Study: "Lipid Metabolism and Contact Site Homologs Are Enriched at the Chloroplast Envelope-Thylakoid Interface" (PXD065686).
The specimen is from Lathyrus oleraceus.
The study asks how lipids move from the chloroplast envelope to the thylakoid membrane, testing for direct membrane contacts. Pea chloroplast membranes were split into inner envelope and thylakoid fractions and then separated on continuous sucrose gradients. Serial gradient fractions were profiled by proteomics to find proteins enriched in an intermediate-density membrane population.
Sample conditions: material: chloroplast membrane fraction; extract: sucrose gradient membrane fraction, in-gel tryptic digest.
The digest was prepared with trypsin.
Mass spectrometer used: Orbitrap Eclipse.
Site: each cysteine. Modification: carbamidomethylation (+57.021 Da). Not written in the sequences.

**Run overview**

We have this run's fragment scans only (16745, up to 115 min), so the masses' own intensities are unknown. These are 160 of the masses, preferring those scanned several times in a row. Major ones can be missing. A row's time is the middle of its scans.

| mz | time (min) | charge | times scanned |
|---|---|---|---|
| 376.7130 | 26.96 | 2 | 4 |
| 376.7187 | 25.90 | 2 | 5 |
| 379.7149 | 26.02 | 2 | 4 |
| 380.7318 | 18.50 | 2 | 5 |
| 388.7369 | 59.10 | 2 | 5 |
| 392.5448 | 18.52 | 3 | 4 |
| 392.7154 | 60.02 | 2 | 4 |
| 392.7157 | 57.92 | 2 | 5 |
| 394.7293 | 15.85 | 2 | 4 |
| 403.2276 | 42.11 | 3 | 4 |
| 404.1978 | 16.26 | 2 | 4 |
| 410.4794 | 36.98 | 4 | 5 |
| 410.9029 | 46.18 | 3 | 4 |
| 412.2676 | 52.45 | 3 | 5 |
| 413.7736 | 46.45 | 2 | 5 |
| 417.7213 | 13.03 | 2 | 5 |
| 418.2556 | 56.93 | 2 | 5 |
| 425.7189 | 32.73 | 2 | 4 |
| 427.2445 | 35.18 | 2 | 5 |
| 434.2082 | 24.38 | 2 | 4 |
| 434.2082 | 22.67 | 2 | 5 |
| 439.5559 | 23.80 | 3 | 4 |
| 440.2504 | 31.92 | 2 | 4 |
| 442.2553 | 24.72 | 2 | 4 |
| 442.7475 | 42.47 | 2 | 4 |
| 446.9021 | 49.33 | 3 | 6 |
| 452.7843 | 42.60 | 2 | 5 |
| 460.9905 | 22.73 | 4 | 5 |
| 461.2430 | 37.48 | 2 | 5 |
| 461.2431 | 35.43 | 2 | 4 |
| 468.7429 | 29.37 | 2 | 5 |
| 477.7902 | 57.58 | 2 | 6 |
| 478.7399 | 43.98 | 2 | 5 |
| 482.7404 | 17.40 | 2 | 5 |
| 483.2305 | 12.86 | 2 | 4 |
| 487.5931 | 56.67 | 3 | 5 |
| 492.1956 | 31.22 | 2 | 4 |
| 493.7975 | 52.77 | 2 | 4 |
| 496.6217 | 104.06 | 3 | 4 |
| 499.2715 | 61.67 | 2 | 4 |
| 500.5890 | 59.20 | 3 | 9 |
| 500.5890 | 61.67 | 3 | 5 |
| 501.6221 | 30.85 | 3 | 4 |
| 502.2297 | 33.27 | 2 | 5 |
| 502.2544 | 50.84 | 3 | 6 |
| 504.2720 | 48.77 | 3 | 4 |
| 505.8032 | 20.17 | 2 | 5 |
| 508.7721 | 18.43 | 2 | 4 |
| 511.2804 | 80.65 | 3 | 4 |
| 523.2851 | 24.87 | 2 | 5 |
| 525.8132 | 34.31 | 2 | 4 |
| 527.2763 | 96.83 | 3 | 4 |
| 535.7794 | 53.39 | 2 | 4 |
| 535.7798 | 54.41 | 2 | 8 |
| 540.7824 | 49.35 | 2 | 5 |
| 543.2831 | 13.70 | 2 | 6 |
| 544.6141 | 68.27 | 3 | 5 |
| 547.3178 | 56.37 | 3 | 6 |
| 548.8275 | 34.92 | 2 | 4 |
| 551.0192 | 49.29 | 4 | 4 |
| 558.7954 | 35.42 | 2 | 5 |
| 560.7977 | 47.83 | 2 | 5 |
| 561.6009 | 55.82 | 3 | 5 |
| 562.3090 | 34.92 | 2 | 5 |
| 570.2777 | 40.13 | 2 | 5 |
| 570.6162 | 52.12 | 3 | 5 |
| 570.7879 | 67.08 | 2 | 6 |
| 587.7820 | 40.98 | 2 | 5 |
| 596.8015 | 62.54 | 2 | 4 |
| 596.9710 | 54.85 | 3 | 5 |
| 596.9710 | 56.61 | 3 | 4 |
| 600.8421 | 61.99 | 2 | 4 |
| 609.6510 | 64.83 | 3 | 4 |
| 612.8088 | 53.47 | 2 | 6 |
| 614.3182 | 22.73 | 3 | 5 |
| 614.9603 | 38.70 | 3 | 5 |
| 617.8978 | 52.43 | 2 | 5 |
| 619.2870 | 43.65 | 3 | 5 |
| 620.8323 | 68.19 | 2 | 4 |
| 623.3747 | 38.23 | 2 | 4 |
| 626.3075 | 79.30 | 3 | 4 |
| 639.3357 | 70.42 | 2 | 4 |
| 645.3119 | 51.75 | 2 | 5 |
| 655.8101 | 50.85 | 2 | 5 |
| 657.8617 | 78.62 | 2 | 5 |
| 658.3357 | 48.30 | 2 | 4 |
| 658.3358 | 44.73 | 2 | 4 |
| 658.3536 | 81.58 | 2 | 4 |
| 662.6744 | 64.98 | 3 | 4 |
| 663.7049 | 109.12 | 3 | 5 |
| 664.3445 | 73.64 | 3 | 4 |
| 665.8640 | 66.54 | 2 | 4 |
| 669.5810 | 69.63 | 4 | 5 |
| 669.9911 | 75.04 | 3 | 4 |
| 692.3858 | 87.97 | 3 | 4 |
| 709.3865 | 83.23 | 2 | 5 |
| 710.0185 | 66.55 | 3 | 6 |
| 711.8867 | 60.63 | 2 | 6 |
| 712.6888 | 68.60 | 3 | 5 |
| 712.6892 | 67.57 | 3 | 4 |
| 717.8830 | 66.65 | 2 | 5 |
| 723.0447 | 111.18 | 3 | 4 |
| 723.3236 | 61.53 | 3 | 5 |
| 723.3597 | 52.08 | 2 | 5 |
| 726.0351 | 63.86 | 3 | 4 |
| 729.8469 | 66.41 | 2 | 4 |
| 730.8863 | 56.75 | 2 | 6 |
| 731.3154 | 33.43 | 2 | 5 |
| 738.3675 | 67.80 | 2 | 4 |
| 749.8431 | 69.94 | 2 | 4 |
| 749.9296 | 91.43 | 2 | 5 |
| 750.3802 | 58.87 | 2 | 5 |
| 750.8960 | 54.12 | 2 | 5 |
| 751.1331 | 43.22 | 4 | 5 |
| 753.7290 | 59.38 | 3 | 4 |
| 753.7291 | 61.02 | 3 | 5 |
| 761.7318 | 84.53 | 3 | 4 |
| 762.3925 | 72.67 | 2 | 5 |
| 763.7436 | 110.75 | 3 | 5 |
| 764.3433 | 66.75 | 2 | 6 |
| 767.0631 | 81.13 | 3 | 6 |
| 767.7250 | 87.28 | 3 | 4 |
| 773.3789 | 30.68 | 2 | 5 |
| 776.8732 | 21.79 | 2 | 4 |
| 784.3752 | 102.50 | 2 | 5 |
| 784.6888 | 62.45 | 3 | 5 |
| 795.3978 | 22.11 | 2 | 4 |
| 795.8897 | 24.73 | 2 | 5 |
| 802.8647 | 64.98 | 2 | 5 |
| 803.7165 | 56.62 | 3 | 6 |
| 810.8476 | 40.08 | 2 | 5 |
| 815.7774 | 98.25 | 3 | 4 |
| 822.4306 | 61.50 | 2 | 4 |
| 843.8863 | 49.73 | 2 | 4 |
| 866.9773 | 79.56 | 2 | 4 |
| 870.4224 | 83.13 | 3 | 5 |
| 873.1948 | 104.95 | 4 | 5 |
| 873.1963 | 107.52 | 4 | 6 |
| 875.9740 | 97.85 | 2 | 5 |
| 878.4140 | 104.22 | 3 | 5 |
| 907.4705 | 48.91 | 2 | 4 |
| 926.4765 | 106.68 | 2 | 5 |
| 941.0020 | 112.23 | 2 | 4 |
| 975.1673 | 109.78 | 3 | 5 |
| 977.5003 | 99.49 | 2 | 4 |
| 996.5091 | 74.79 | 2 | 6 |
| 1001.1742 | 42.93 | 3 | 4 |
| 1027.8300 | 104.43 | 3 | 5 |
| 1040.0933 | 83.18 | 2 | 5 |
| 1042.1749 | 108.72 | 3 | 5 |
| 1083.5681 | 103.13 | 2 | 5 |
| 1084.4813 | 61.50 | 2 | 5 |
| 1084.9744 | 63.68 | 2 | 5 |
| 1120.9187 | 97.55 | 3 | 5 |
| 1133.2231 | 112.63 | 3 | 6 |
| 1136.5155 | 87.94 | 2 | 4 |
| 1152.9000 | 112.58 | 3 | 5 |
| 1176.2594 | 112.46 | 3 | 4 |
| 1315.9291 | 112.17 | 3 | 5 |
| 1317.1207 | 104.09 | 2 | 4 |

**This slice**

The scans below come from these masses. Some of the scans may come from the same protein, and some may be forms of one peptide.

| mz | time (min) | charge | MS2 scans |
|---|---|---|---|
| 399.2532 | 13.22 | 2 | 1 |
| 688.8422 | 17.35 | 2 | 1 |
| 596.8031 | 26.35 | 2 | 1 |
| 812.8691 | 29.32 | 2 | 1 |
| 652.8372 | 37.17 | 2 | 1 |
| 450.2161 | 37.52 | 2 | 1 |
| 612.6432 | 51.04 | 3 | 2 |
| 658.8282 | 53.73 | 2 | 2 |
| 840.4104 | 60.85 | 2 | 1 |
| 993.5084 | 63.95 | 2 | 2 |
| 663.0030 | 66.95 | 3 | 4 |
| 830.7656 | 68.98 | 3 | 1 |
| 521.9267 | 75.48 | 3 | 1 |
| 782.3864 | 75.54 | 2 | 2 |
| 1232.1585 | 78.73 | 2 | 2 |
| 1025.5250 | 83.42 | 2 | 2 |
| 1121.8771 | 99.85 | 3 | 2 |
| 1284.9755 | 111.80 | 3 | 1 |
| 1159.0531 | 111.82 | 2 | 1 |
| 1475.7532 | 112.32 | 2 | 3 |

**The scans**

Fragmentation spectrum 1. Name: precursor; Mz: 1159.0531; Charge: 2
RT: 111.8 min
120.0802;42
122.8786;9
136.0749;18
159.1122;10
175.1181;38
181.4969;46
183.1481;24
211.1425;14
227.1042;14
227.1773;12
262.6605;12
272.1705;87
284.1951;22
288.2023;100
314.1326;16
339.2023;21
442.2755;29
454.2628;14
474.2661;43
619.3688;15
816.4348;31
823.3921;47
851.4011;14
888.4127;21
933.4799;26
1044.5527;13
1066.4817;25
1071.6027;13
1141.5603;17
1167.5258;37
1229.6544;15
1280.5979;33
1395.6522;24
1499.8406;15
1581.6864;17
Best candidate: LLGASFFDADLTGADFSDADLR
Match confidence: 0.99
Alternatives: n/a
Fragment matches:
mz,ion
120.0802,F immonium
175.1181,y1
227.1773,b2
284.1951,b3
288.2023,y2
474.2661,y4
823.3921,y7
1066.4817,y10
1167.5258,y11
1280.5979,y12
1395.6522,y13
1581.6864,y15

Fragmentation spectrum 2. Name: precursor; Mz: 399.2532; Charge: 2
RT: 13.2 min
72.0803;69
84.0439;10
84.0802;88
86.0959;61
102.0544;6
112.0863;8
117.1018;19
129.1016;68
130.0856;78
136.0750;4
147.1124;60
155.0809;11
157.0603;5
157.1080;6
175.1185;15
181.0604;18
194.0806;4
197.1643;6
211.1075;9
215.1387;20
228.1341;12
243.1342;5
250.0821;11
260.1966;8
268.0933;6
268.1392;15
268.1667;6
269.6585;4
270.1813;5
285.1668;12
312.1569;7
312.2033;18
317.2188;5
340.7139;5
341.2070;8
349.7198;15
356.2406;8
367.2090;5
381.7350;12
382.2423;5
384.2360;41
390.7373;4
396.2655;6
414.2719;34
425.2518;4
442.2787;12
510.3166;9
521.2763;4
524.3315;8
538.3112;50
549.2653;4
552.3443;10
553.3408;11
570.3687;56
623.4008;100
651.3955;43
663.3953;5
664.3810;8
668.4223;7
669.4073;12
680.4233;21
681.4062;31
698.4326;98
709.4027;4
Best candidate: VQRPGLK
Match confidence: 0.99
Alternatives: n/a
Fragment matches:
mz,ion
72.0803,V immonium
84.0439,Q-NH3 immonium
84.0802,K-NH3 immonium
86.0959,L/I immonium
112.0863,R-NH3 immonium
129.1016,y1-H2O
130.0856,y1-NH3
147.1124,y1
155.0809,int PG
211.1075,b2-NH3
228.1341,b2
260.1966,y2
268.1667,int PGL
269.6585,b5²⁺
285.1668,int QR
317.2188,y3
341.2070,y6-NH3²⁺
349.7198,y6²⁺
356.2406,a3
367.2090,b3-NH3
384.2360,b3
390.7373,prec-NH3²⁺
414.2719,y4
510.3166,a5
538.3112,b5
553.3408,y5-NH3
570.3687,y5
623.4008,a6
651.3955,b6
681.4062,y6-NH3
698.4326,y6

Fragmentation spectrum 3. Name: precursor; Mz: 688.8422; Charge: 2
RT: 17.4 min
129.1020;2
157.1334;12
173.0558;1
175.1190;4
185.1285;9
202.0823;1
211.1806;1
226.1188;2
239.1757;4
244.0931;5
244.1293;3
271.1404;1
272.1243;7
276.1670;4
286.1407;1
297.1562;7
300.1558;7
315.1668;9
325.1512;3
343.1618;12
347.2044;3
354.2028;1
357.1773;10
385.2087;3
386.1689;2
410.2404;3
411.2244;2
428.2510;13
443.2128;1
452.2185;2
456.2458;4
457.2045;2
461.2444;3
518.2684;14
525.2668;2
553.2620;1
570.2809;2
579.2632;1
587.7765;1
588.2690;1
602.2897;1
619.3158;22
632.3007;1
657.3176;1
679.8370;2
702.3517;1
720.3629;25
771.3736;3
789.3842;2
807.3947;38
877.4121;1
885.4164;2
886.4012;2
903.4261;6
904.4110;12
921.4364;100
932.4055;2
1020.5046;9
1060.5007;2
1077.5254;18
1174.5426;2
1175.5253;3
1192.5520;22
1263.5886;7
Best candidate: IADGVNSTTGNATR
Match confidence: 0.99
Alternatives: n/a
Fragment matches:
mz,ion
157.1334,a2
173.0558,int DG
175.1190,y1
185.1285,b2
202.0823,int NS
244.0931,int ADG
271.1404,int GVN
272.1243,int DGV
276.1670,y2
300.1558,b3
343.1618,int ADGV
347.2044,y3
357.1773,b4
386.1689,int DGVN
428.2510,a5
452.2185,y9-H2O²⁺
456.2458,b5
461.2444,y4
518.2684,y5
553.2620,b6-NH3
570.2809,b6
587.7765,y12-H2O²⁺
588.2690,y12-NH3²⁺
602.2897,y6-NH3
619.3158,y6
632.3007,y13²⁺
657.3176,b7
679.8370,prec-H2O²⁺
702.3517,y7-H2O
720.3629,y7
789.3842,y8-H2O
807.3947,y8
903.4261,y9-H2O
904.4110,y9-NH3
921.4364,y9
1020.5046,y10
1060.5007,y11-NH3
1077.5254,y11
1174.5426,y12-H2O
1175.5253,y12-NH3
1192.5520,y12
1263.5886,y13

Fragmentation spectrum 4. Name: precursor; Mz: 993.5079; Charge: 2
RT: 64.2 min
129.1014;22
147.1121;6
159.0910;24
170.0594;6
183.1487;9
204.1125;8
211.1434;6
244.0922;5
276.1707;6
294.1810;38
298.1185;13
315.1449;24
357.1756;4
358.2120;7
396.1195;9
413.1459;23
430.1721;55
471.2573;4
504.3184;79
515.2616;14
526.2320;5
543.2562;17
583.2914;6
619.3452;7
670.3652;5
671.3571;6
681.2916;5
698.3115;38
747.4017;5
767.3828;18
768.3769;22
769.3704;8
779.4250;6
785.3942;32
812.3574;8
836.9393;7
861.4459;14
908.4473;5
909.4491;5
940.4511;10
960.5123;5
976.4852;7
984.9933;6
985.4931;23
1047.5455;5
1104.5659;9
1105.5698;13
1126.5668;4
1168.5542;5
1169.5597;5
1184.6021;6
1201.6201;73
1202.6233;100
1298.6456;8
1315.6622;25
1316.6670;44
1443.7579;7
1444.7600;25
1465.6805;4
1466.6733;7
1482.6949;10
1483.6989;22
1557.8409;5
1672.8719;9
Best candidate: WQDIKNPGSVNQDPIFK
Match confidence: 0.99
Alternatives: n/a
Fragment matches:
mz,ion
129.1014,y1-H2O
147.1121,y1
159.0910,W immonium
183.1487,int PI-CO
211.1434,int PI
244.0922,int QD
276.1707,y2-H2O
294.1810,y2
298.1185,b2-NH3
315.1449,b2
357.1756,int QDI
358.2120,int PIF
413.1459,b3-NH3
430.1721,b3
471.2573,int DIKN
504.3184,y4
515.2616,a4
526.2320,b4-NH3
543.2562,b4
619.3452,y5
671.3571,b5
747.4017,y6
767.3828,b6-H2O
785.3942,b6
861.4459,y7
960.5123,y8
984.9933,prec-NH3²⁺
1047.5455,y9
1104.5659,y10
1184.6021,y11-NH3
1201.6201,y11
1202.6233,y11 M+1
1298.6456,y12-NH3
1315.6622,y12
1443.7579,y13
1465.6805,b13-NH3
1466.6733,b13-NH3 M+1
1482.6949,b13

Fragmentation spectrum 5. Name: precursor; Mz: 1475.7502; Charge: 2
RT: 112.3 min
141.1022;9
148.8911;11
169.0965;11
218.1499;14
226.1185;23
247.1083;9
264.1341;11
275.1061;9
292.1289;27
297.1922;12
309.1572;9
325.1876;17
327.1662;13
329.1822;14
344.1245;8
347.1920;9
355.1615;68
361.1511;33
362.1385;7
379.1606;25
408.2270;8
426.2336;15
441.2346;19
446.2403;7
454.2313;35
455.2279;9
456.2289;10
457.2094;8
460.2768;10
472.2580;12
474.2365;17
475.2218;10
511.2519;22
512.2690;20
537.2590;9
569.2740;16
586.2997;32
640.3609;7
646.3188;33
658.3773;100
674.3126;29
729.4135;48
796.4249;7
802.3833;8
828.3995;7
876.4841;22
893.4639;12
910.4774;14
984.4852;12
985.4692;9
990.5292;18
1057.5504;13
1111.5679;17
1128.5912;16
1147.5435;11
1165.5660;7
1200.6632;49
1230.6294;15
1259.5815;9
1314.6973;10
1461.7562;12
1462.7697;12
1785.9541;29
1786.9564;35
Best candidate: QYSLPAGEVGYPGGIFNPLNFAPTLEAK
Match confidence: 0.90
Alternatives: n/a
Fragment matches:
mz,ion
141.1022,int PA-CO
169.0965,int PA
218.1499,y2
226.1185,int PAG
264.1341,a2
275.1061,b2-NH3
292.1289,b2
325.1876,int NPL
329.1822,y3-H2O
347.1920,y3
355.1615,int PAGE
361.1511,b3-H2O
362.1385,b3-NH3
379.1606,b3
441.2346,int PTLE
446.2403,int LNFA
454.2313,int PAGEV
460.2768,y4
472.2580,int IFNP
474.2365,b4-H2O
475.2218,b4-NH3
511.2519,int PAGEVG
512.2690,int PTLEA
586.2997,int PGGIFN
640.3609,y6-H2O
658.3773,y6
729.4135,y7
876.4841,y8
984.4852,b10-H2O
985.4692,b10-NH3
990.5292,y9
1147.5435,b11-H2O
1200.6632,y11
1314.6973,y12
1785.9541,y17
1786.9564,y17 M+1

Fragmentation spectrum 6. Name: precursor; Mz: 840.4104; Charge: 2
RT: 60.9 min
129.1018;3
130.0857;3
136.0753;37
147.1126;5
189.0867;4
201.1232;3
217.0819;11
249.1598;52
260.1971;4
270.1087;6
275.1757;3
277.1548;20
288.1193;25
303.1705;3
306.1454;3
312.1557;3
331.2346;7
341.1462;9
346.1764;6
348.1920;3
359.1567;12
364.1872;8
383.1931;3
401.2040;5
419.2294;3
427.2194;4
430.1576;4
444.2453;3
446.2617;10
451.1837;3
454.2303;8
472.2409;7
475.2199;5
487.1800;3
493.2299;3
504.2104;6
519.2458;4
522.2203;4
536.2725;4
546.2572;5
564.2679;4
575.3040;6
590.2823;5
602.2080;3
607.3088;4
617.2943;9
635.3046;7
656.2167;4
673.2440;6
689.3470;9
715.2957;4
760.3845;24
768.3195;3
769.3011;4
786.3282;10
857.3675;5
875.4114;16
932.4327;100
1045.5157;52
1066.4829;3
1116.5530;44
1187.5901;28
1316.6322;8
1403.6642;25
Best candidate: YLSEAALGDANEDAIK
Match confidence: 0.99
Alternatives: n/a
Fragment matches:
mz,ion
129.1018,y1-H2O
130.0857,y1-NH3
136.0753,Y immonium
147.1126,y1
189.0867,int SE-CO
201.1232,int LS
217.0819,int SE
249.1598,a2
260.1971,y2
270.1087,int SEA-H2O
277.1548,b2
288.1193,int SEA
331.2346,y3
346.1764,b3-H2O
359.1567,int SEAA
364.1872,b3
401.2040,int LSEA
430.1576,int DANE
446.2617,y4
475.2199,b4-H2O
493.2299,b4
536.2725,a5
546.2572,b5-H2O
564.2679,b5
575.3040,y5
607.3088,a6
617.2943,b6-H2O
635.3046,b6
689.3470,y6
760.3845,y7
875.4114,y8
932.4327,y9
1045.5157,y10
1116.5530,y11
1187.5901,y12
1316.6322,y13
1403.6642,y14

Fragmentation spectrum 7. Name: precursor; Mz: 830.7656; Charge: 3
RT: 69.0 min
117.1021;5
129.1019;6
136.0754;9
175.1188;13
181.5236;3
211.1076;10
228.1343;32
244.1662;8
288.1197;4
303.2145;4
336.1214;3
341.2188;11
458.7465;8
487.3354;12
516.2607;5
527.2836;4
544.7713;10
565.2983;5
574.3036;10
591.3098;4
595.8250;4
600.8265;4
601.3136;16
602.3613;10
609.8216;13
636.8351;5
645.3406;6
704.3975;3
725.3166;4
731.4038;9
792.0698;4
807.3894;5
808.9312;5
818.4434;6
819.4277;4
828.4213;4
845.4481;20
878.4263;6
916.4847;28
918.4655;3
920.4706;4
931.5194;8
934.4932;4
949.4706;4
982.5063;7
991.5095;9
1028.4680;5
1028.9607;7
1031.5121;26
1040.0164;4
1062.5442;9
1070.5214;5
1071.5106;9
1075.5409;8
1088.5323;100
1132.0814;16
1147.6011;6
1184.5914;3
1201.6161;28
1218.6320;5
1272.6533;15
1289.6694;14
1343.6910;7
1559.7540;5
Best candidate: VQLADKYLSEAALGDANEDAIKR
Match confidence: 0.99
Alternatives: n/a
Fragment matches:
mz,ion
136.0754,Y immonium
175.1188,y1
211.1076,b2-NH3
228.1343,b2
288.1197,int SEA
303.2145,y2
341.2188,b3
458.7465,y8²⁺
487.3354,y4
516.2607,y9²⁺
527.2836,b5
544.7713,y10²⁺
565.2983,b10-H2O²⁺
574.3036,b10²⁺
601.3136,y11²⁺
602.3613,y5
609.8216,b11²⁺
636.8351,y12²⁺
645.3406,b12²⁺
731.4038,y6
818.4434,b7
828.4213,y7-NH3
845.4481,y7
916.4847,y8
918.4655,y17²⁺
931.5194,b8
982.5063,y18²⁺
1031.5121,y9
1040.0164,y19²⁺
1070.5214,y10-H2O
1071.5106,y10-NH3
1075.5409,y20²⁺
1088.5323,y10
1132.0814,y21²⁺
1147.6011,b10
1184.5914,y11-NH3
1201.6161,y11
1218.6320,b11
1272.6533,y12
1289.6694,b12
1343.6910,y13
1559.7540,y15

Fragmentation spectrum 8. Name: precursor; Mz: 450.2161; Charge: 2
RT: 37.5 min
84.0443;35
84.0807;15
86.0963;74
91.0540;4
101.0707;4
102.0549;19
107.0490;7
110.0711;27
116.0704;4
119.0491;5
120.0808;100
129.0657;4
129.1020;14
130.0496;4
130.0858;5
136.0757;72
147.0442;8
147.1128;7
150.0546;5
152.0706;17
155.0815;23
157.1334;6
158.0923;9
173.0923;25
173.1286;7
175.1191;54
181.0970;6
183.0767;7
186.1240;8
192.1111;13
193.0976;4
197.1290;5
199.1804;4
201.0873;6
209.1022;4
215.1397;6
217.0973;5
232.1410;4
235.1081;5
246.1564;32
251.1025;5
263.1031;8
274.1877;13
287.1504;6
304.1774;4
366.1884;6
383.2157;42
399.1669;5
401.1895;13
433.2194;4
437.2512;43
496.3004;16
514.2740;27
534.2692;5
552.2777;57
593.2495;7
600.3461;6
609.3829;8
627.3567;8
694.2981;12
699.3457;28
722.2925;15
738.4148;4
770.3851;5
Best candidate: EAFDYVR
Match confidence: 0.99
Alternatives: n/a
Fragment matches:
mz,ion
84.0443,E-H2O immonium
102.0549,a1
120.0808,F immonium
136.0757,Y immonium
158.0923,y1-NH3
173.0923,a2
175.1191,y1
183.0767,b2-H2O
201.0873,b2
235.1081,int FD-CO
263.1031,int FD
274.1877,y2
437.2512,y3
534.2692,y4-H2O
552.2777,y4
699.3457,y5
770.3851,y6

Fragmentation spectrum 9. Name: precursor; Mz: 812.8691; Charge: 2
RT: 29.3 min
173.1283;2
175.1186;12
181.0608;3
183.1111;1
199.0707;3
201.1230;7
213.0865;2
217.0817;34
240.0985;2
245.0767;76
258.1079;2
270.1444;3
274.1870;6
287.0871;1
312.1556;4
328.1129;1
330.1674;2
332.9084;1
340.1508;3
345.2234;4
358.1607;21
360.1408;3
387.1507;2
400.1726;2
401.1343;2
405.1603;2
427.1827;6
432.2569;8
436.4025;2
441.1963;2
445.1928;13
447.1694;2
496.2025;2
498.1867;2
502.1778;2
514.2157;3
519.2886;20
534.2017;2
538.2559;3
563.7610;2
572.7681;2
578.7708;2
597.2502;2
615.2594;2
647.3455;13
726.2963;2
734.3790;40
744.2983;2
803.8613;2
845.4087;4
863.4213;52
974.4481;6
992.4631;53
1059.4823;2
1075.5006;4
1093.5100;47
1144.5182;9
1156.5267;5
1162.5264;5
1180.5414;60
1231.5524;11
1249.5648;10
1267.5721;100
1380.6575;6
Best candidate: DEISSTEESQSSAVR
Match confidence: 0.99
Alternatives: n/a
Fragment matches:
mz,ion
173.1283,int IS-CO
175.1186,y1
183.1111,int IS-H2O
201.1230,int IS
217.0817,a2
245.0767,b2
274.1870,y2
330.1674,a3
340.1508,b3-H2O
345.2234,y3
358.1607,b3
360.1408,int TEE
405.1603,int SSTE
427.1827,b4-H2O
432.2569,y4
445.1928,b4
447.1694,int STEE
514.2157,b5-H2O
519.2886,y5
538.2559,y10-H2O²⁺
615.2594,b6-H2O
647.3455,y6
734.3790,y7
744.2983,b7-H2O
803.8613,prec-H2O²⁺
845.4087,y8-H2O
863.4213,y8
974.4481,y9-H2O
992.4631,y9
1075.5006,y10-H2O
1093.5100,y10
1162.5264,y11-H2O
1180.5414,y11
1249.5648,y12-H2O
1267.5721,y12
1380.6575,y13

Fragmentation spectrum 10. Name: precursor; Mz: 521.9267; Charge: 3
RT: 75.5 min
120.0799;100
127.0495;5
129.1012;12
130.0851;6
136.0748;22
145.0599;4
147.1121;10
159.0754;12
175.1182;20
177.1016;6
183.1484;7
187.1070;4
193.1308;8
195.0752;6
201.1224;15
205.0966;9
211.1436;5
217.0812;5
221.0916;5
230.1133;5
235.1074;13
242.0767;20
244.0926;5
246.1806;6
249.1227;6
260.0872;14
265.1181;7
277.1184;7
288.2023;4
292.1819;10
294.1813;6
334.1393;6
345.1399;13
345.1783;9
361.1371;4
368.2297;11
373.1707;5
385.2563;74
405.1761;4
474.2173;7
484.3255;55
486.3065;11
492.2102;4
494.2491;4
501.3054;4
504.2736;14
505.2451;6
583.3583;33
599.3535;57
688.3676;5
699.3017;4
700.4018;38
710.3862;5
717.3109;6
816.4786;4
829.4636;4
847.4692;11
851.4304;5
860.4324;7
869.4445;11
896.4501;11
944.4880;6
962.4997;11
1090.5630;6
Best candidate: GSDITGADFTDVPLR
Match confidence: 0.99
Alternatives: n/a
Fragment matches:
mz,ion
120.0799,F immonium
127.0495,b2-H2O
145.0599,b2
159.0754,int TG
175.1182,y1
183.1484,int PL-CO
193.1308,y3²⁺
211.1436,int PL
217.0812,int TD
230.1133,int TGA
242.0767,b3-H2O
244.0926,int GAD
249.1227,int FT
260.0872,b3
288.2023,y2
334.1393,int ADF
345.1399,int TGAD
345.1783,a4
368.2297,y3-NH3
373.1707,b4
385.2563,y3
474.2173,b5
484.3255,y4
599.3535,y5
699.3017,b8-H2O
700.4018,y6
717.3109,b8
829.4636,y7-H2O
847.4692,y7
944.4880,y8-H2O
962.4997,y8
1090.5630,y10

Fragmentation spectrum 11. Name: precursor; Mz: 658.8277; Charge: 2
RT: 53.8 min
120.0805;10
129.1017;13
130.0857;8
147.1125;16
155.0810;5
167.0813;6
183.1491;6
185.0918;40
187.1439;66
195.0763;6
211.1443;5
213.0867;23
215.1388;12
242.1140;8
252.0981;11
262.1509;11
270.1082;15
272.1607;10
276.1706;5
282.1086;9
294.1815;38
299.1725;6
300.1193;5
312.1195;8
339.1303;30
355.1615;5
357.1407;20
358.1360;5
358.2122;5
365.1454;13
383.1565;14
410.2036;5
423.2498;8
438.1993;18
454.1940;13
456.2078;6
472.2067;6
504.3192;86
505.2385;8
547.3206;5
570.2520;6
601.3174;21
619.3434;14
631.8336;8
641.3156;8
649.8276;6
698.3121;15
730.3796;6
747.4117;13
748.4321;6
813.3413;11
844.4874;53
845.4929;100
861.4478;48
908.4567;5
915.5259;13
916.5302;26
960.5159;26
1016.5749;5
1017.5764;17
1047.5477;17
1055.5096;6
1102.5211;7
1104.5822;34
Against scan 4, the neutral mass is about 669.36 Da lighter. Shared peaks include scan 4's y1, y2, y4, y5, y6, y7, y8 and y9. Shifted by that mass: that scan's b13 to 813.3413 (b8 here).
Best candidate: N(deam)PGSVNQDPIFK
Match confidence: 0.99
Alternatives: n/a
Fragment matches:
mz,ion
120.0805,F immonium
129.1017,y1-H2O
130.0857,y1-NH3
147.1125,y1
155.0810,int PG
183.1491,int PI-CO
185.0918,a2
195.0763,b2-H2O
211.1443,int PI
213.0867,b2
242.1140,a3
252.0981,b3-H2O
270.1082,b3
276.1706,y2-H2O
294.1815,y2
339.1303,b4-H2O
357.1407,b4
358.1360,int NQD
358.2122,int PIF
438.1993,b5-H2O
456.2078,b5
504.3192,y4
570.2520,b6
601.3174,y11²⁺
619.3434,y5
649.8276,prec-H2O²⁺
698.3121,b7
730.3796,y6-NH3
747.4117,y6
813.3413,b8
861.4478,y7
960.5159,y8
1047.5477,y9

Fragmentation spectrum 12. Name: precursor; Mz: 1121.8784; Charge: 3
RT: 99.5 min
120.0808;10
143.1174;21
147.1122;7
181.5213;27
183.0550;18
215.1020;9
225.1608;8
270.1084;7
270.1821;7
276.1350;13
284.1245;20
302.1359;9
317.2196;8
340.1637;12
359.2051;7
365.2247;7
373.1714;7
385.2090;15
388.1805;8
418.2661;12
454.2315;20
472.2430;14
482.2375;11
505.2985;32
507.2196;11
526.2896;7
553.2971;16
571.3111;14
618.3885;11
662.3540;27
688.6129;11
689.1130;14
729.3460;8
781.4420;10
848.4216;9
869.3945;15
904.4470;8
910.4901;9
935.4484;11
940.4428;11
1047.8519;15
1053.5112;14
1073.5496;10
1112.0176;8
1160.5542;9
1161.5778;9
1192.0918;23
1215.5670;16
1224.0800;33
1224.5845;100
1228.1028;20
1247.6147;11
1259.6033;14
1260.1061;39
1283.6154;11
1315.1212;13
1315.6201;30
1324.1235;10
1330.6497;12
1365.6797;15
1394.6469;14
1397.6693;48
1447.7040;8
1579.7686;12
Best candidate: GLVDSVFQAPQNAGTHYAIM(ox)SSYEYLSTGLK
Match confidence: 0.99
Alternatives: n/a
Fragment matches:
mz,ion
120.0808,F immonium
143.1174,a2
147.1122,y1
270.1821,b3
284.1245,int VDS-H2O
302.1359,int VDS
317.2196,y3
340.1637,int PQN
385.2090,b4
418.2661,y4
454.2315,b5-H2O
472.2430,b5
505.2985,y5
553.2971,b6-H2O
571.3111,b6
618.3885,y6
781.4420,y7
910.4901,y8
1073.5496,y9
1192.0918,y22-CH4SO²⁺
1215.5670,y22-NH3²⁺
1224.0800,y22²⁺
1247.6147,y11
1259.6033,y23²⁺
1260.1061,y23²⁺ M+1
1315.1212,y24-NH3²⁺
1315.6201,y24-NH3²⁺ M+1
1330.6497,y12-CH4SO
1394.6469,y12

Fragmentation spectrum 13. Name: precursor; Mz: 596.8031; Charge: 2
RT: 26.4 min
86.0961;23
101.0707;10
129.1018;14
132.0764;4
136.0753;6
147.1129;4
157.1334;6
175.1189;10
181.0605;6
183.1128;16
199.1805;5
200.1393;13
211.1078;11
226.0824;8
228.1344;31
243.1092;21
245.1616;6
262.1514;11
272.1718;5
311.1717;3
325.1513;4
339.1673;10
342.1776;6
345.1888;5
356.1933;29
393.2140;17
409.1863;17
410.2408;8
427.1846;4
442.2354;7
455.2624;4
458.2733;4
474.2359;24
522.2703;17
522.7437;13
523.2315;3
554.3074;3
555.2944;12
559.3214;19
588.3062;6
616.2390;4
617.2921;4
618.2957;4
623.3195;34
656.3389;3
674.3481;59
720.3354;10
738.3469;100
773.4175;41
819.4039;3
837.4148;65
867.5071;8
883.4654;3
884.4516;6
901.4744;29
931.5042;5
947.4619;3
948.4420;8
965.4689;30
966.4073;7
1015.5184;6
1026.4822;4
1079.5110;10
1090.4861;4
Best candidate: INQVDTLM(ox)SR
Match confidence: 0.99
Alternatives: n/a
Fragment matches:
mz,ion
86.0961,L/I immonium
101.0707,Q immonium
175.1189,y1
200.1393,a2
211.1078,b2-NH3
228.1344,b2
243.1092,int NQ
262.1514,y2
339.1673,b3-NH3
342.1776,int NQV
345.1888,y3-CH4SO
356.1933,b3
409.1863,y3
455.2624,b4
458.2733,y4-CH4SO
474.2359,y8-H2O²⁺
522.2703,y4
559.3214,y5-CH4SO
623.3195,y5
674.3481,y6-CH4SO
720.3354,y6-H2O
738.3469,y6
773.4175,y7-CH4SO
819.4039,y7-H2O
837.4148,y7
901.4744,y8-CH4SO
947.4619,y8-H2O
948.4420,y8-NH3
965.4689,y8
1015.5184,y9-CH4SO
1079.5110,y9

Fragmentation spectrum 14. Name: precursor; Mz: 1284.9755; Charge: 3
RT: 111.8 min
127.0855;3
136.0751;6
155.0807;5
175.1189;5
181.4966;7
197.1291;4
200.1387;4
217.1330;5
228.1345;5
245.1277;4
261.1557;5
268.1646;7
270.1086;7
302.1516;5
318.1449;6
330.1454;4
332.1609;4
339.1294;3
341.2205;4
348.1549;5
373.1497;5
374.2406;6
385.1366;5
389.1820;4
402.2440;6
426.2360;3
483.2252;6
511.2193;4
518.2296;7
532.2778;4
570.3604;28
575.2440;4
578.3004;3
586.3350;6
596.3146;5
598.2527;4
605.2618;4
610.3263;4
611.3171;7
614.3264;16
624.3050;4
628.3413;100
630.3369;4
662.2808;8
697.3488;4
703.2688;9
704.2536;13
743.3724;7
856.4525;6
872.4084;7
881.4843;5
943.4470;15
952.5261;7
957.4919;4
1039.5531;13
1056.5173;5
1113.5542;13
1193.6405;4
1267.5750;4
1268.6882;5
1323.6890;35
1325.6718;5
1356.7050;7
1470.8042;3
Best candidate: KGEWLPGLASPGYLTGSLPGDNGFDPLGLAEDPENLR
Match confidence: 0.90
Alternatives: n/a
Fragment matches:
mz,ion
127.0855,int PG-CO
136.0751,Y immonium
155.0807,int PG
175.1189,y1
200.1387,int NL-CO
228.1345,int NL
268.1646,int LPG
270.1086,int PGD
318.1449,int PGY
373.1497,int GEW
402.2440,y3
426.2360,int PGLAS
532.2778,int PGYLT
586.3350,a5
596.3146,b5-H2O
610.3263,y5-H2O
611.3171,y5-NH3
614.3264,b5
628.3413,y5
743.3724,y6
872.4084,y7
881.4843,b8
943.4470,y8
952.5261,b9
1039.5531,b10
1056.5173,y9
1113.5542,y10
1193.6405,b12
1323.6890,y12
1356.7050,b13

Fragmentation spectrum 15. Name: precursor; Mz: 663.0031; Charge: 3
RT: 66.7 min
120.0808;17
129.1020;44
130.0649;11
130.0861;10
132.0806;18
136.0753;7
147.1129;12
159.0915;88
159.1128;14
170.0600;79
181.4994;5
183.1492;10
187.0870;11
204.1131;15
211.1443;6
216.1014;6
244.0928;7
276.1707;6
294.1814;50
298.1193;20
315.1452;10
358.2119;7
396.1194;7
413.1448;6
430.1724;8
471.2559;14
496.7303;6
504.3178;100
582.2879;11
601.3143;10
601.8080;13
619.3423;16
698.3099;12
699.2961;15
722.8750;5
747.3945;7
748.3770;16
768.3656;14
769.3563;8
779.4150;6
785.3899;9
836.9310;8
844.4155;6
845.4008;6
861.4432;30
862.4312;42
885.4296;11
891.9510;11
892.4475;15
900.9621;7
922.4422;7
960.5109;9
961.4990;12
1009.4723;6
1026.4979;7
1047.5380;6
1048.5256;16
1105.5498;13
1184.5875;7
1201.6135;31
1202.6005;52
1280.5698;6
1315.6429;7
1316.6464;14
Compared with scan 4, the neutral mass is about 0.99 Da heavier. The peaks in common include that scan's b2, b3, b6, y1, y2, y4 and y5. Shifted by that mass: scan 4's y7 to 862.4312, y8 to 961.4990, y9 to 1048.5256, y10 to 1105.5498, y11 to 1202.6005.
Best candidate: WQDIKNPGSVNQ(deam)DPIFK
Match confidence: 0.55
Alternatives: WQDIKNPGSVN(deam)QDPIFK, 0.40
Fragment matches, assuming the first:
mz,ion
120.0808,F immonium
129.1020,y1-H2O
130.0861,y1-NH3
147.1129,y1
159.0915,W immonium
183.1492,int PI-CO
211.1443,int PI
244.0928,int QD
276.1707,y2-H2O
294.1814,y2
298.1193,b2-NH3
315.1452,b2
358.2119,int PIF
413.1448,b3-NH3
430.1724,b3
471.2559,int DIKN
504.3178,y4
601.8080,y11²⁺
619.3423,y5
722.8750,y13²⁺
768.3656,b6-NH3
779.4150,y14²⁺
785.3899,b6
836.9310,y15²⁺
844.4155,y7-H2O
845.4008,y7-NH3
862.4312,y7
891.9510,y16-H2O²⁺
892.4475,y16-NH3²⁺
900.9621,y16²⁺
922.4422,b8-NH3
961.4990,y8
1009.4723,b9-NH3
1026.4979,b9
1048.5256,y9
1105.5498,y10
1184.5875,y11-H2O
1202.6005,y11
1316.6464,y12

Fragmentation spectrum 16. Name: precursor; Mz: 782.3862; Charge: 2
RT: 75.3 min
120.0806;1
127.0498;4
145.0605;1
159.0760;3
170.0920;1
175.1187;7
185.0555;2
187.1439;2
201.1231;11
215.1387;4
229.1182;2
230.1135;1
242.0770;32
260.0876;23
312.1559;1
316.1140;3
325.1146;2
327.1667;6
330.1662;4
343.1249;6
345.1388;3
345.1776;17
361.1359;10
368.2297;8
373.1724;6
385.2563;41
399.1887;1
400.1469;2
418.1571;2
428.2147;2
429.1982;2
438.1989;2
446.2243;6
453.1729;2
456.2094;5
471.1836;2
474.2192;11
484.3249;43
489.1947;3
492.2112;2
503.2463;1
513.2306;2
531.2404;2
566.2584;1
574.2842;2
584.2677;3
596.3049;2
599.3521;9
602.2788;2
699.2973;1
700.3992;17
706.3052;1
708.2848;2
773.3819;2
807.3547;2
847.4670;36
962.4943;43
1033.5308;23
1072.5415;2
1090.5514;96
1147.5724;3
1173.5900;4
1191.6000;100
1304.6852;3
Same neutral mass as scan 10, in a different charge state and at about the same time. Recurring here: that scan's y1, y3, y4, y5, y6, y7, y8 and y10.
Best candidate: GSDITGADFTDVPLR
Match confidence: 0.99
Alternatives: n/a
Fragment matches:
mz,ion
120.0806,F immonium
127.0498,b2-H2O
145.0605,b2
159.0760,int TG
175.1187,y1
187.1439,int IT-CO
201.1231,int DI-CO
215.1387,int IT
229.1182,int DI
230.1135,int TGA
242.0770,b3-H2O
260.0876,b3
312.1559,int DVP
330.1662,int DIT
345.1388,int TGAD
345.1776,a4
368.2297,y3-NH3
373.1724,b4
385.2563,y3
446.2243,a5
456.2094,b5-H2O
474.2192,b5
484.3249,y4
503.2463,a6
513.2306,b6-H2O
531.2404,b6
574.2842,a7
584.2677,b7-H2O
596.3049,y11²⁺
599.3521,y5
602.2788,b7
699.2973,b8-H2O
700.3992,y6
773.3819,prec-H2O²⁺
847.4670,y7
962.4943,y8
1033.5308,y9
1072.5415,y10-H2O
1090.5514,y10
1173.5900,y11-H2O
1191.6000,y11
1304.6852,y12

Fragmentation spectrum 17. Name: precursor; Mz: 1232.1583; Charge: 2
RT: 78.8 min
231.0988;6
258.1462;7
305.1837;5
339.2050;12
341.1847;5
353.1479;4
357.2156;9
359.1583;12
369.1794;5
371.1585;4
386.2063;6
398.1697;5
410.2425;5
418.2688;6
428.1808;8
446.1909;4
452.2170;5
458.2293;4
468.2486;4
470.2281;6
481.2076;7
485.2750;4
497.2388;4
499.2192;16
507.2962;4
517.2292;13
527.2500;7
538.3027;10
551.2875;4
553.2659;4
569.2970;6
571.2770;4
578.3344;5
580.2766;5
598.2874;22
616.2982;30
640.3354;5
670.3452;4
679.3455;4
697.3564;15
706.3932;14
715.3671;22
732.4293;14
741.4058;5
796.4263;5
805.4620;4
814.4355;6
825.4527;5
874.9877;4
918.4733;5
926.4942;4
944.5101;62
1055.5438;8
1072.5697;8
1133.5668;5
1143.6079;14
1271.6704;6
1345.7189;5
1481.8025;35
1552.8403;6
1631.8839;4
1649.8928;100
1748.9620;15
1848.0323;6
Best candidate: TEQSAVVVPAPLQAQPDSQVLSAK
Match confidence: 0.99
Alternatives: n/a
Fragment matches:
mz,ion
231.0988,b2
258.1462,int SAV
305.1837,y3
339.2050,int PLQ
357.2156,int SAVV
359.1583,b3
386.2063,int QSAV
410.2425,int APLQ
418.2688,y4
428.1808,b4-H2O
446.1909,b4
499.2192,b5-H2O
507.2962,int PAPLQ
517.2292,b5
527.2500,int PDSQV
538.3027,int PLQAQ
578.3344,int PAPLQA
598.2874,b6-H2O
616.2982,b6
640.3354,int PDSQVL
697.3564,b7-H2O
715.3671,b7
732.4293,y7
741.4058,y14²⁺
796.4263,b8-H2O
814.4355,b8
825.4527,y16²⁺
874.9877,y17²⁺
926.4942,y9-H2O
944.5101,y9
1055.5438,y10-NH3
1072.5697,y10
1143.6079,y11
1271.6704,y12
1481.8025,y14
1552.8403,y15
1631.8839,y16-H2O
1649.8928,y16
1748.9620,y17
1848.0323,y18

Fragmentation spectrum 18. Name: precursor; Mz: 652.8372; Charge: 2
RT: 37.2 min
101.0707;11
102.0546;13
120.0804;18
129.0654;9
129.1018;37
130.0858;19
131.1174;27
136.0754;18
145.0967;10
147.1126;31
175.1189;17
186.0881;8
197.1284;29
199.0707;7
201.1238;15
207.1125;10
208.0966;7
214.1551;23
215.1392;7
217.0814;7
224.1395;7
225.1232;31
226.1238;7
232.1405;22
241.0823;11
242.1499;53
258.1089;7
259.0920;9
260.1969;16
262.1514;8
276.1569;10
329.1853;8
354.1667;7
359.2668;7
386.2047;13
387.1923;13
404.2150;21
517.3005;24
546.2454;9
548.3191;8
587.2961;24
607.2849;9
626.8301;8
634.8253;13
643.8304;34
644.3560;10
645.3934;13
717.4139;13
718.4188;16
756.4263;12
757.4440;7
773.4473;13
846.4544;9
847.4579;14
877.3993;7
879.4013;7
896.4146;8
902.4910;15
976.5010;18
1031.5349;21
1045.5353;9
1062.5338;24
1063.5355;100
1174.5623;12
Best candidate: LQSEESIIQEK as its M+1 isotope
Match confidence: 0.90
Alternatives: n/a
Fragment matches:
mz,ion
101.0707,Q immonium
102.0546,E immonium
129.1018,y1-H2O
130.0858,y1-NH3
147.1126,y1
214.1551,a2
224.1395,b2-H2O
225.1232,b2-NH3
226.1238,b2-NH3 M+1
242.1499,b2
276.1569,y2
329.1853,b3
386.2047,y3-H2O
387.1923,y3-NH3
404.2150,y3
517.3005,y4
587.2961,y10-NH3²⁺
643.8304,prec-NH3²⁺
717.4139,y6
718.4188,y6 M+1
846.4544,y7
847.4579,y7 M+1
1062.5338,y9
1063.5355,y9 M+1

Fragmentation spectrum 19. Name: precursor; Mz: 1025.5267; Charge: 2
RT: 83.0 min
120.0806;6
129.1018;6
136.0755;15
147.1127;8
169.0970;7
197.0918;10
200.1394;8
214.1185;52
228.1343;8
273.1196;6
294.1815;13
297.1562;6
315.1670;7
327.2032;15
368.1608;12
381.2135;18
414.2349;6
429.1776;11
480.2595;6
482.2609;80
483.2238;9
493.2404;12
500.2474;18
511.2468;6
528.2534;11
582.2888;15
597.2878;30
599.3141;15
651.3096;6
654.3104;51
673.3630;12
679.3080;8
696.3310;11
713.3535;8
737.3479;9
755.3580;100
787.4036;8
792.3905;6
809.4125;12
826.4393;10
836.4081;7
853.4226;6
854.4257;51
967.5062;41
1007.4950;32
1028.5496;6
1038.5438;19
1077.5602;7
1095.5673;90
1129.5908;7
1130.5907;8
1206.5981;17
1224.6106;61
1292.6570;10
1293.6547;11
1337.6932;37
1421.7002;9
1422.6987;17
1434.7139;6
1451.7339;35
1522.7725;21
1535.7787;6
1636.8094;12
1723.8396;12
Best candidate: VNLSNANLEGALVTGN(deam)TSFK
Match confidence: 0.99
Alternatives: n/a
Fragment matches:
mz,ion
120.0806,F immonium
129.1018,y1-H2O
147.1127,y1
197.0918,b2-NH3
200.1394,int NL-CO
214.1185,b2
228.1343,int NL
273.1196,int SNA
294.1815,y2
297.1562,int NLS-H2O
315.1670,int NLS
327.2032,b3
381.2135,y3
414.2349,b4
482.2609,y4
511.2468,b5-NH3
582.2888,b6-NH3
597.2878,y5
599.3141,b6
654.3104,y6
696.3310,b7-NH3
713.3535,b7
737.3479,y7-H2O
755.3580,y7
809.4125,b8-NH3
826.4393,b8
836.4081,y8-H2O
853.4226,y17-H2O²⁺
854.4257,y8
967.5062,y9
1038.5438,y10
1077.5602,y11-H2O
1095.5673,y11
1206.5981,y12-H2O
1224.6106,y12
1337.6932,y13
1434.7139,y14-NH3
1451.7339,y14
1522.7725,y15
1636.8094,y16
1723.8396,y17

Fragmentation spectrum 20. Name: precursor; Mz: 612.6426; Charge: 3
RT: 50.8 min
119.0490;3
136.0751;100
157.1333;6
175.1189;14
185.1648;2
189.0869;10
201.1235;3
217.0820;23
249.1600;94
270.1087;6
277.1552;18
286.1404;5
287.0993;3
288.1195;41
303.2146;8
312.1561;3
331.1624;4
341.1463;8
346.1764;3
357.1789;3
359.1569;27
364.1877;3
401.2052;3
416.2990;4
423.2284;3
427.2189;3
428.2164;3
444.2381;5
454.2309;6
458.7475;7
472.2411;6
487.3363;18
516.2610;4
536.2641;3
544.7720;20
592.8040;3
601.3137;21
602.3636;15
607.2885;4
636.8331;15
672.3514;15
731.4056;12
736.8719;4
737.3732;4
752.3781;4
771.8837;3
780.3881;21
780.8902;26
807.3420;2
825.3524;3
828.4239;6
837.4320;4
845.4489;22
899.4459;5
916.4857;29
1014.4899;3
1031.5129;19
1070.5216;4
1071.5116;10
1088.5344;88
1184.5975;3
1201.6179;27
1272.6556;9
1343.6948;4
Relative to scan 6, the neutral mass is about 156.10 Da heavier. The peaks in common include scan 6's b2 and b3. Moved by the same mass: that scan's y1 to 303.2146 (y2 here), y2 to 416.2990 (y3 here), y3 to 487.3363 (y4 here), y4 to 602.3636 (y5 here), y5 to 731.4056 (y6 here).
Best candidate: YLSEAALGDANEDAIKR
Match confidence: 0.99
Alternatives: n/a
Fragment matches:
mz,ion
136.0751,Y immonium
175.1189,y1
189.0869,int SE-CO
201.1235,int LS
217.0820,int SE
249.1600,a2
270.1087,int SEA-H2O
277.1552,b2
286.1404,int LGD
288.1195,int SEA
303.2146,y2
346.1764,b3-H2O
357.1789,int ALGD
359.1569,int SEAA
364.1877,b3
401.2052,int LSEA
416.2990,y3
423.2284,y7²⁺
458.7475,y8²⁺
487.3363,y4
516.2610,y9²⁺
544.7720,y10²⁺
592.8040,y11-NH3²⁺
601.3137,y11²⁺
602.3636,y5
636.8331,y12²⁺
672.3514,y13²⁺
731.4056,y6
736.8719,y14²⁺
737.3732,y14²⁺ M+1
780.3881,y15²⁺
780.8902,y15²⁺ M+1
828.4239,y7-NH3
845.4489,y7
916.4857,y8
1014.4899,y9-NH3
1031.5129,y9
1070.5216,y10-H2O
1071.5116,y10-NH3
1088.5344,y10
1184.5975,y11-NH3
1201.6179,y11
1272.6556,y12
1343.6948,y13

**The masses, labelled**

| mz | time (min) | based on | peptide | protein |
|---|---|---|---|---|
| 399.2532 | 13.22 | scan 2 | VQRPGLK | Protein ACTIVITY OF BC1 COMPLEX KINASE 8 (A0A9D4WR81) |
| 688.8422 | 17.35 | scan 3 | IADGVNSTTGNATR | Thylakoid lumenal 15 kDa protein 1, chloroplastic (A0A9D4WT81) |
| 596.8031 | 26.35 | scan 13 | INQVDTLM(ox)SR | Protein ACTIVITY OF BC1 COMPLEX KINASE 7 (A0A9D4WQE8) |
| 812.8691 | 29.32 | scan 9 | DEISSTEESQSSAVR | Thylakoid membrane protein TERC, chloroplastic (A0A9D4W3N4) |
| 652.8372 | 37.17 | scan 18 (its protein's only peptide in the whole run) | LQSEESIIQEK as its M+1 isotope | ribose-5-phosphate isomerase (A0A9D5GZM5) (rests on one peptide) |
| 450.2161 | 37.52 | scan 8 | EAFDYVR | PROP1-like PPR domain-containing protein (A0A9D4ZY80) |
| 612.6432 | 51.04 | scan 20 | YLSEAALGDANEDAIKR | Ribulose bisphosphate carboxylase/oxygenase activase, chloroplastic (A0A9D5AH20) |
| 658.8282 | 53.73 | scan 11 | N(deam)PGSVNQDPIFK | lhcA-P4 |
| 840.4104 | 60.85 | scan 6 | YLSEAALGDANEDAIK | Ribulose bisphosphate carboxylase/oxygenase activase, chloroplastic (A0A9D5AH20) |
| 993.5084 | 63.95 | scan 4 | WQDIKNPGSVNQDPIFK | lhcA-P4 |
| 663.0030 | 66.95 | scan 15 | WQDIKNPGSVNQ(deam)DPIFK (site uncertain) | lhcA-P4 |
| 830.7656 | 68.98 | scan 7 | VQLADKYLSEAALGDANEDAIKR | Ribulose bisphosphate carboxylase/oxygenase activase, chloroplastic (A0A9D5AH20) |
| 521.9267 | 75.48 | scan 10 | GSDITGADFTDVPLR | Thylakoid lumenal 15 kDa protein 1, chloroplastic (A0A9D4WT81) |
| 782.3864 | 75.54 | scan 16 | GSDITGADFTDVPLR | Thylakoid lumenal 15 kDa protein 1, chloroplastic (A0A9D4WT81) |
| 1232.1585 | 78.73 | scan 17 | TEQSAVVVPAPLQAQPDSQVLSAK | Uncharacterized protein (A0A9D4WFA7) |
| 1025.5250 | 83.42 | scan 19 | VNLSNANLEGALVTGN(deam)TSFK | Thylakoid lumenal 15 kDa protein 1, chloroplastic (A0A9D4WT81) |
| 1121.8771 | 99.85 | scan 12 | GLVDSVFQAPQNAGTHYAIM(ox)SSYEYLSTGLK | Ribulose bisphosphate carboxylase/oxygenase activase, chloroplastic (A0A9D5AH20) |
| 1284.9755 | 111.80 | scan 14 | KGEWLPGLASPGYLTGSLPGDNGFDPLGLAEDPENLR | lhcA-P4 |
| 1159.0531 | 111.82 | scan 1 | LLGASFFDADLTGADFSDADLR | Thylakoid lumenal 15 kDa protein 1, chloroplastic (A0A9D4WT81) |
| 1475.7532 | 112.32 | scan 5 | QYSLPAGEVGYPGGIFNPLNFAPTLEAK | lhcA-P4 |

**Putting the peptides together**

- Scans 1, 3, 10, 16 and 19: 4 peptides of Thylakoid lumenal 15 kDa protein 1, chloroplastic (KIW84_053625, A0A9D4WT81). These scans cover residues 123-144, 156-190 and 200-213 of its 219 residues.
- Scans 4, 5, 11, 14 and 15: 4 peptides of Chlorophyll a-b binding protein P4, chloroplastic (lhcA-P4, Q9SQL2). These scans cover residues 53-89 and 157-201 of its 252 residues.
- Scans 6, 7, 12 and 20: 4 peptides of Ribulose bisphosphate carboxylase/oxygenase activase, chloroplastic (KIW84_053606, A0A9D5AH20). These scans cover residues 182-212 and 502-524 of its 527 residues.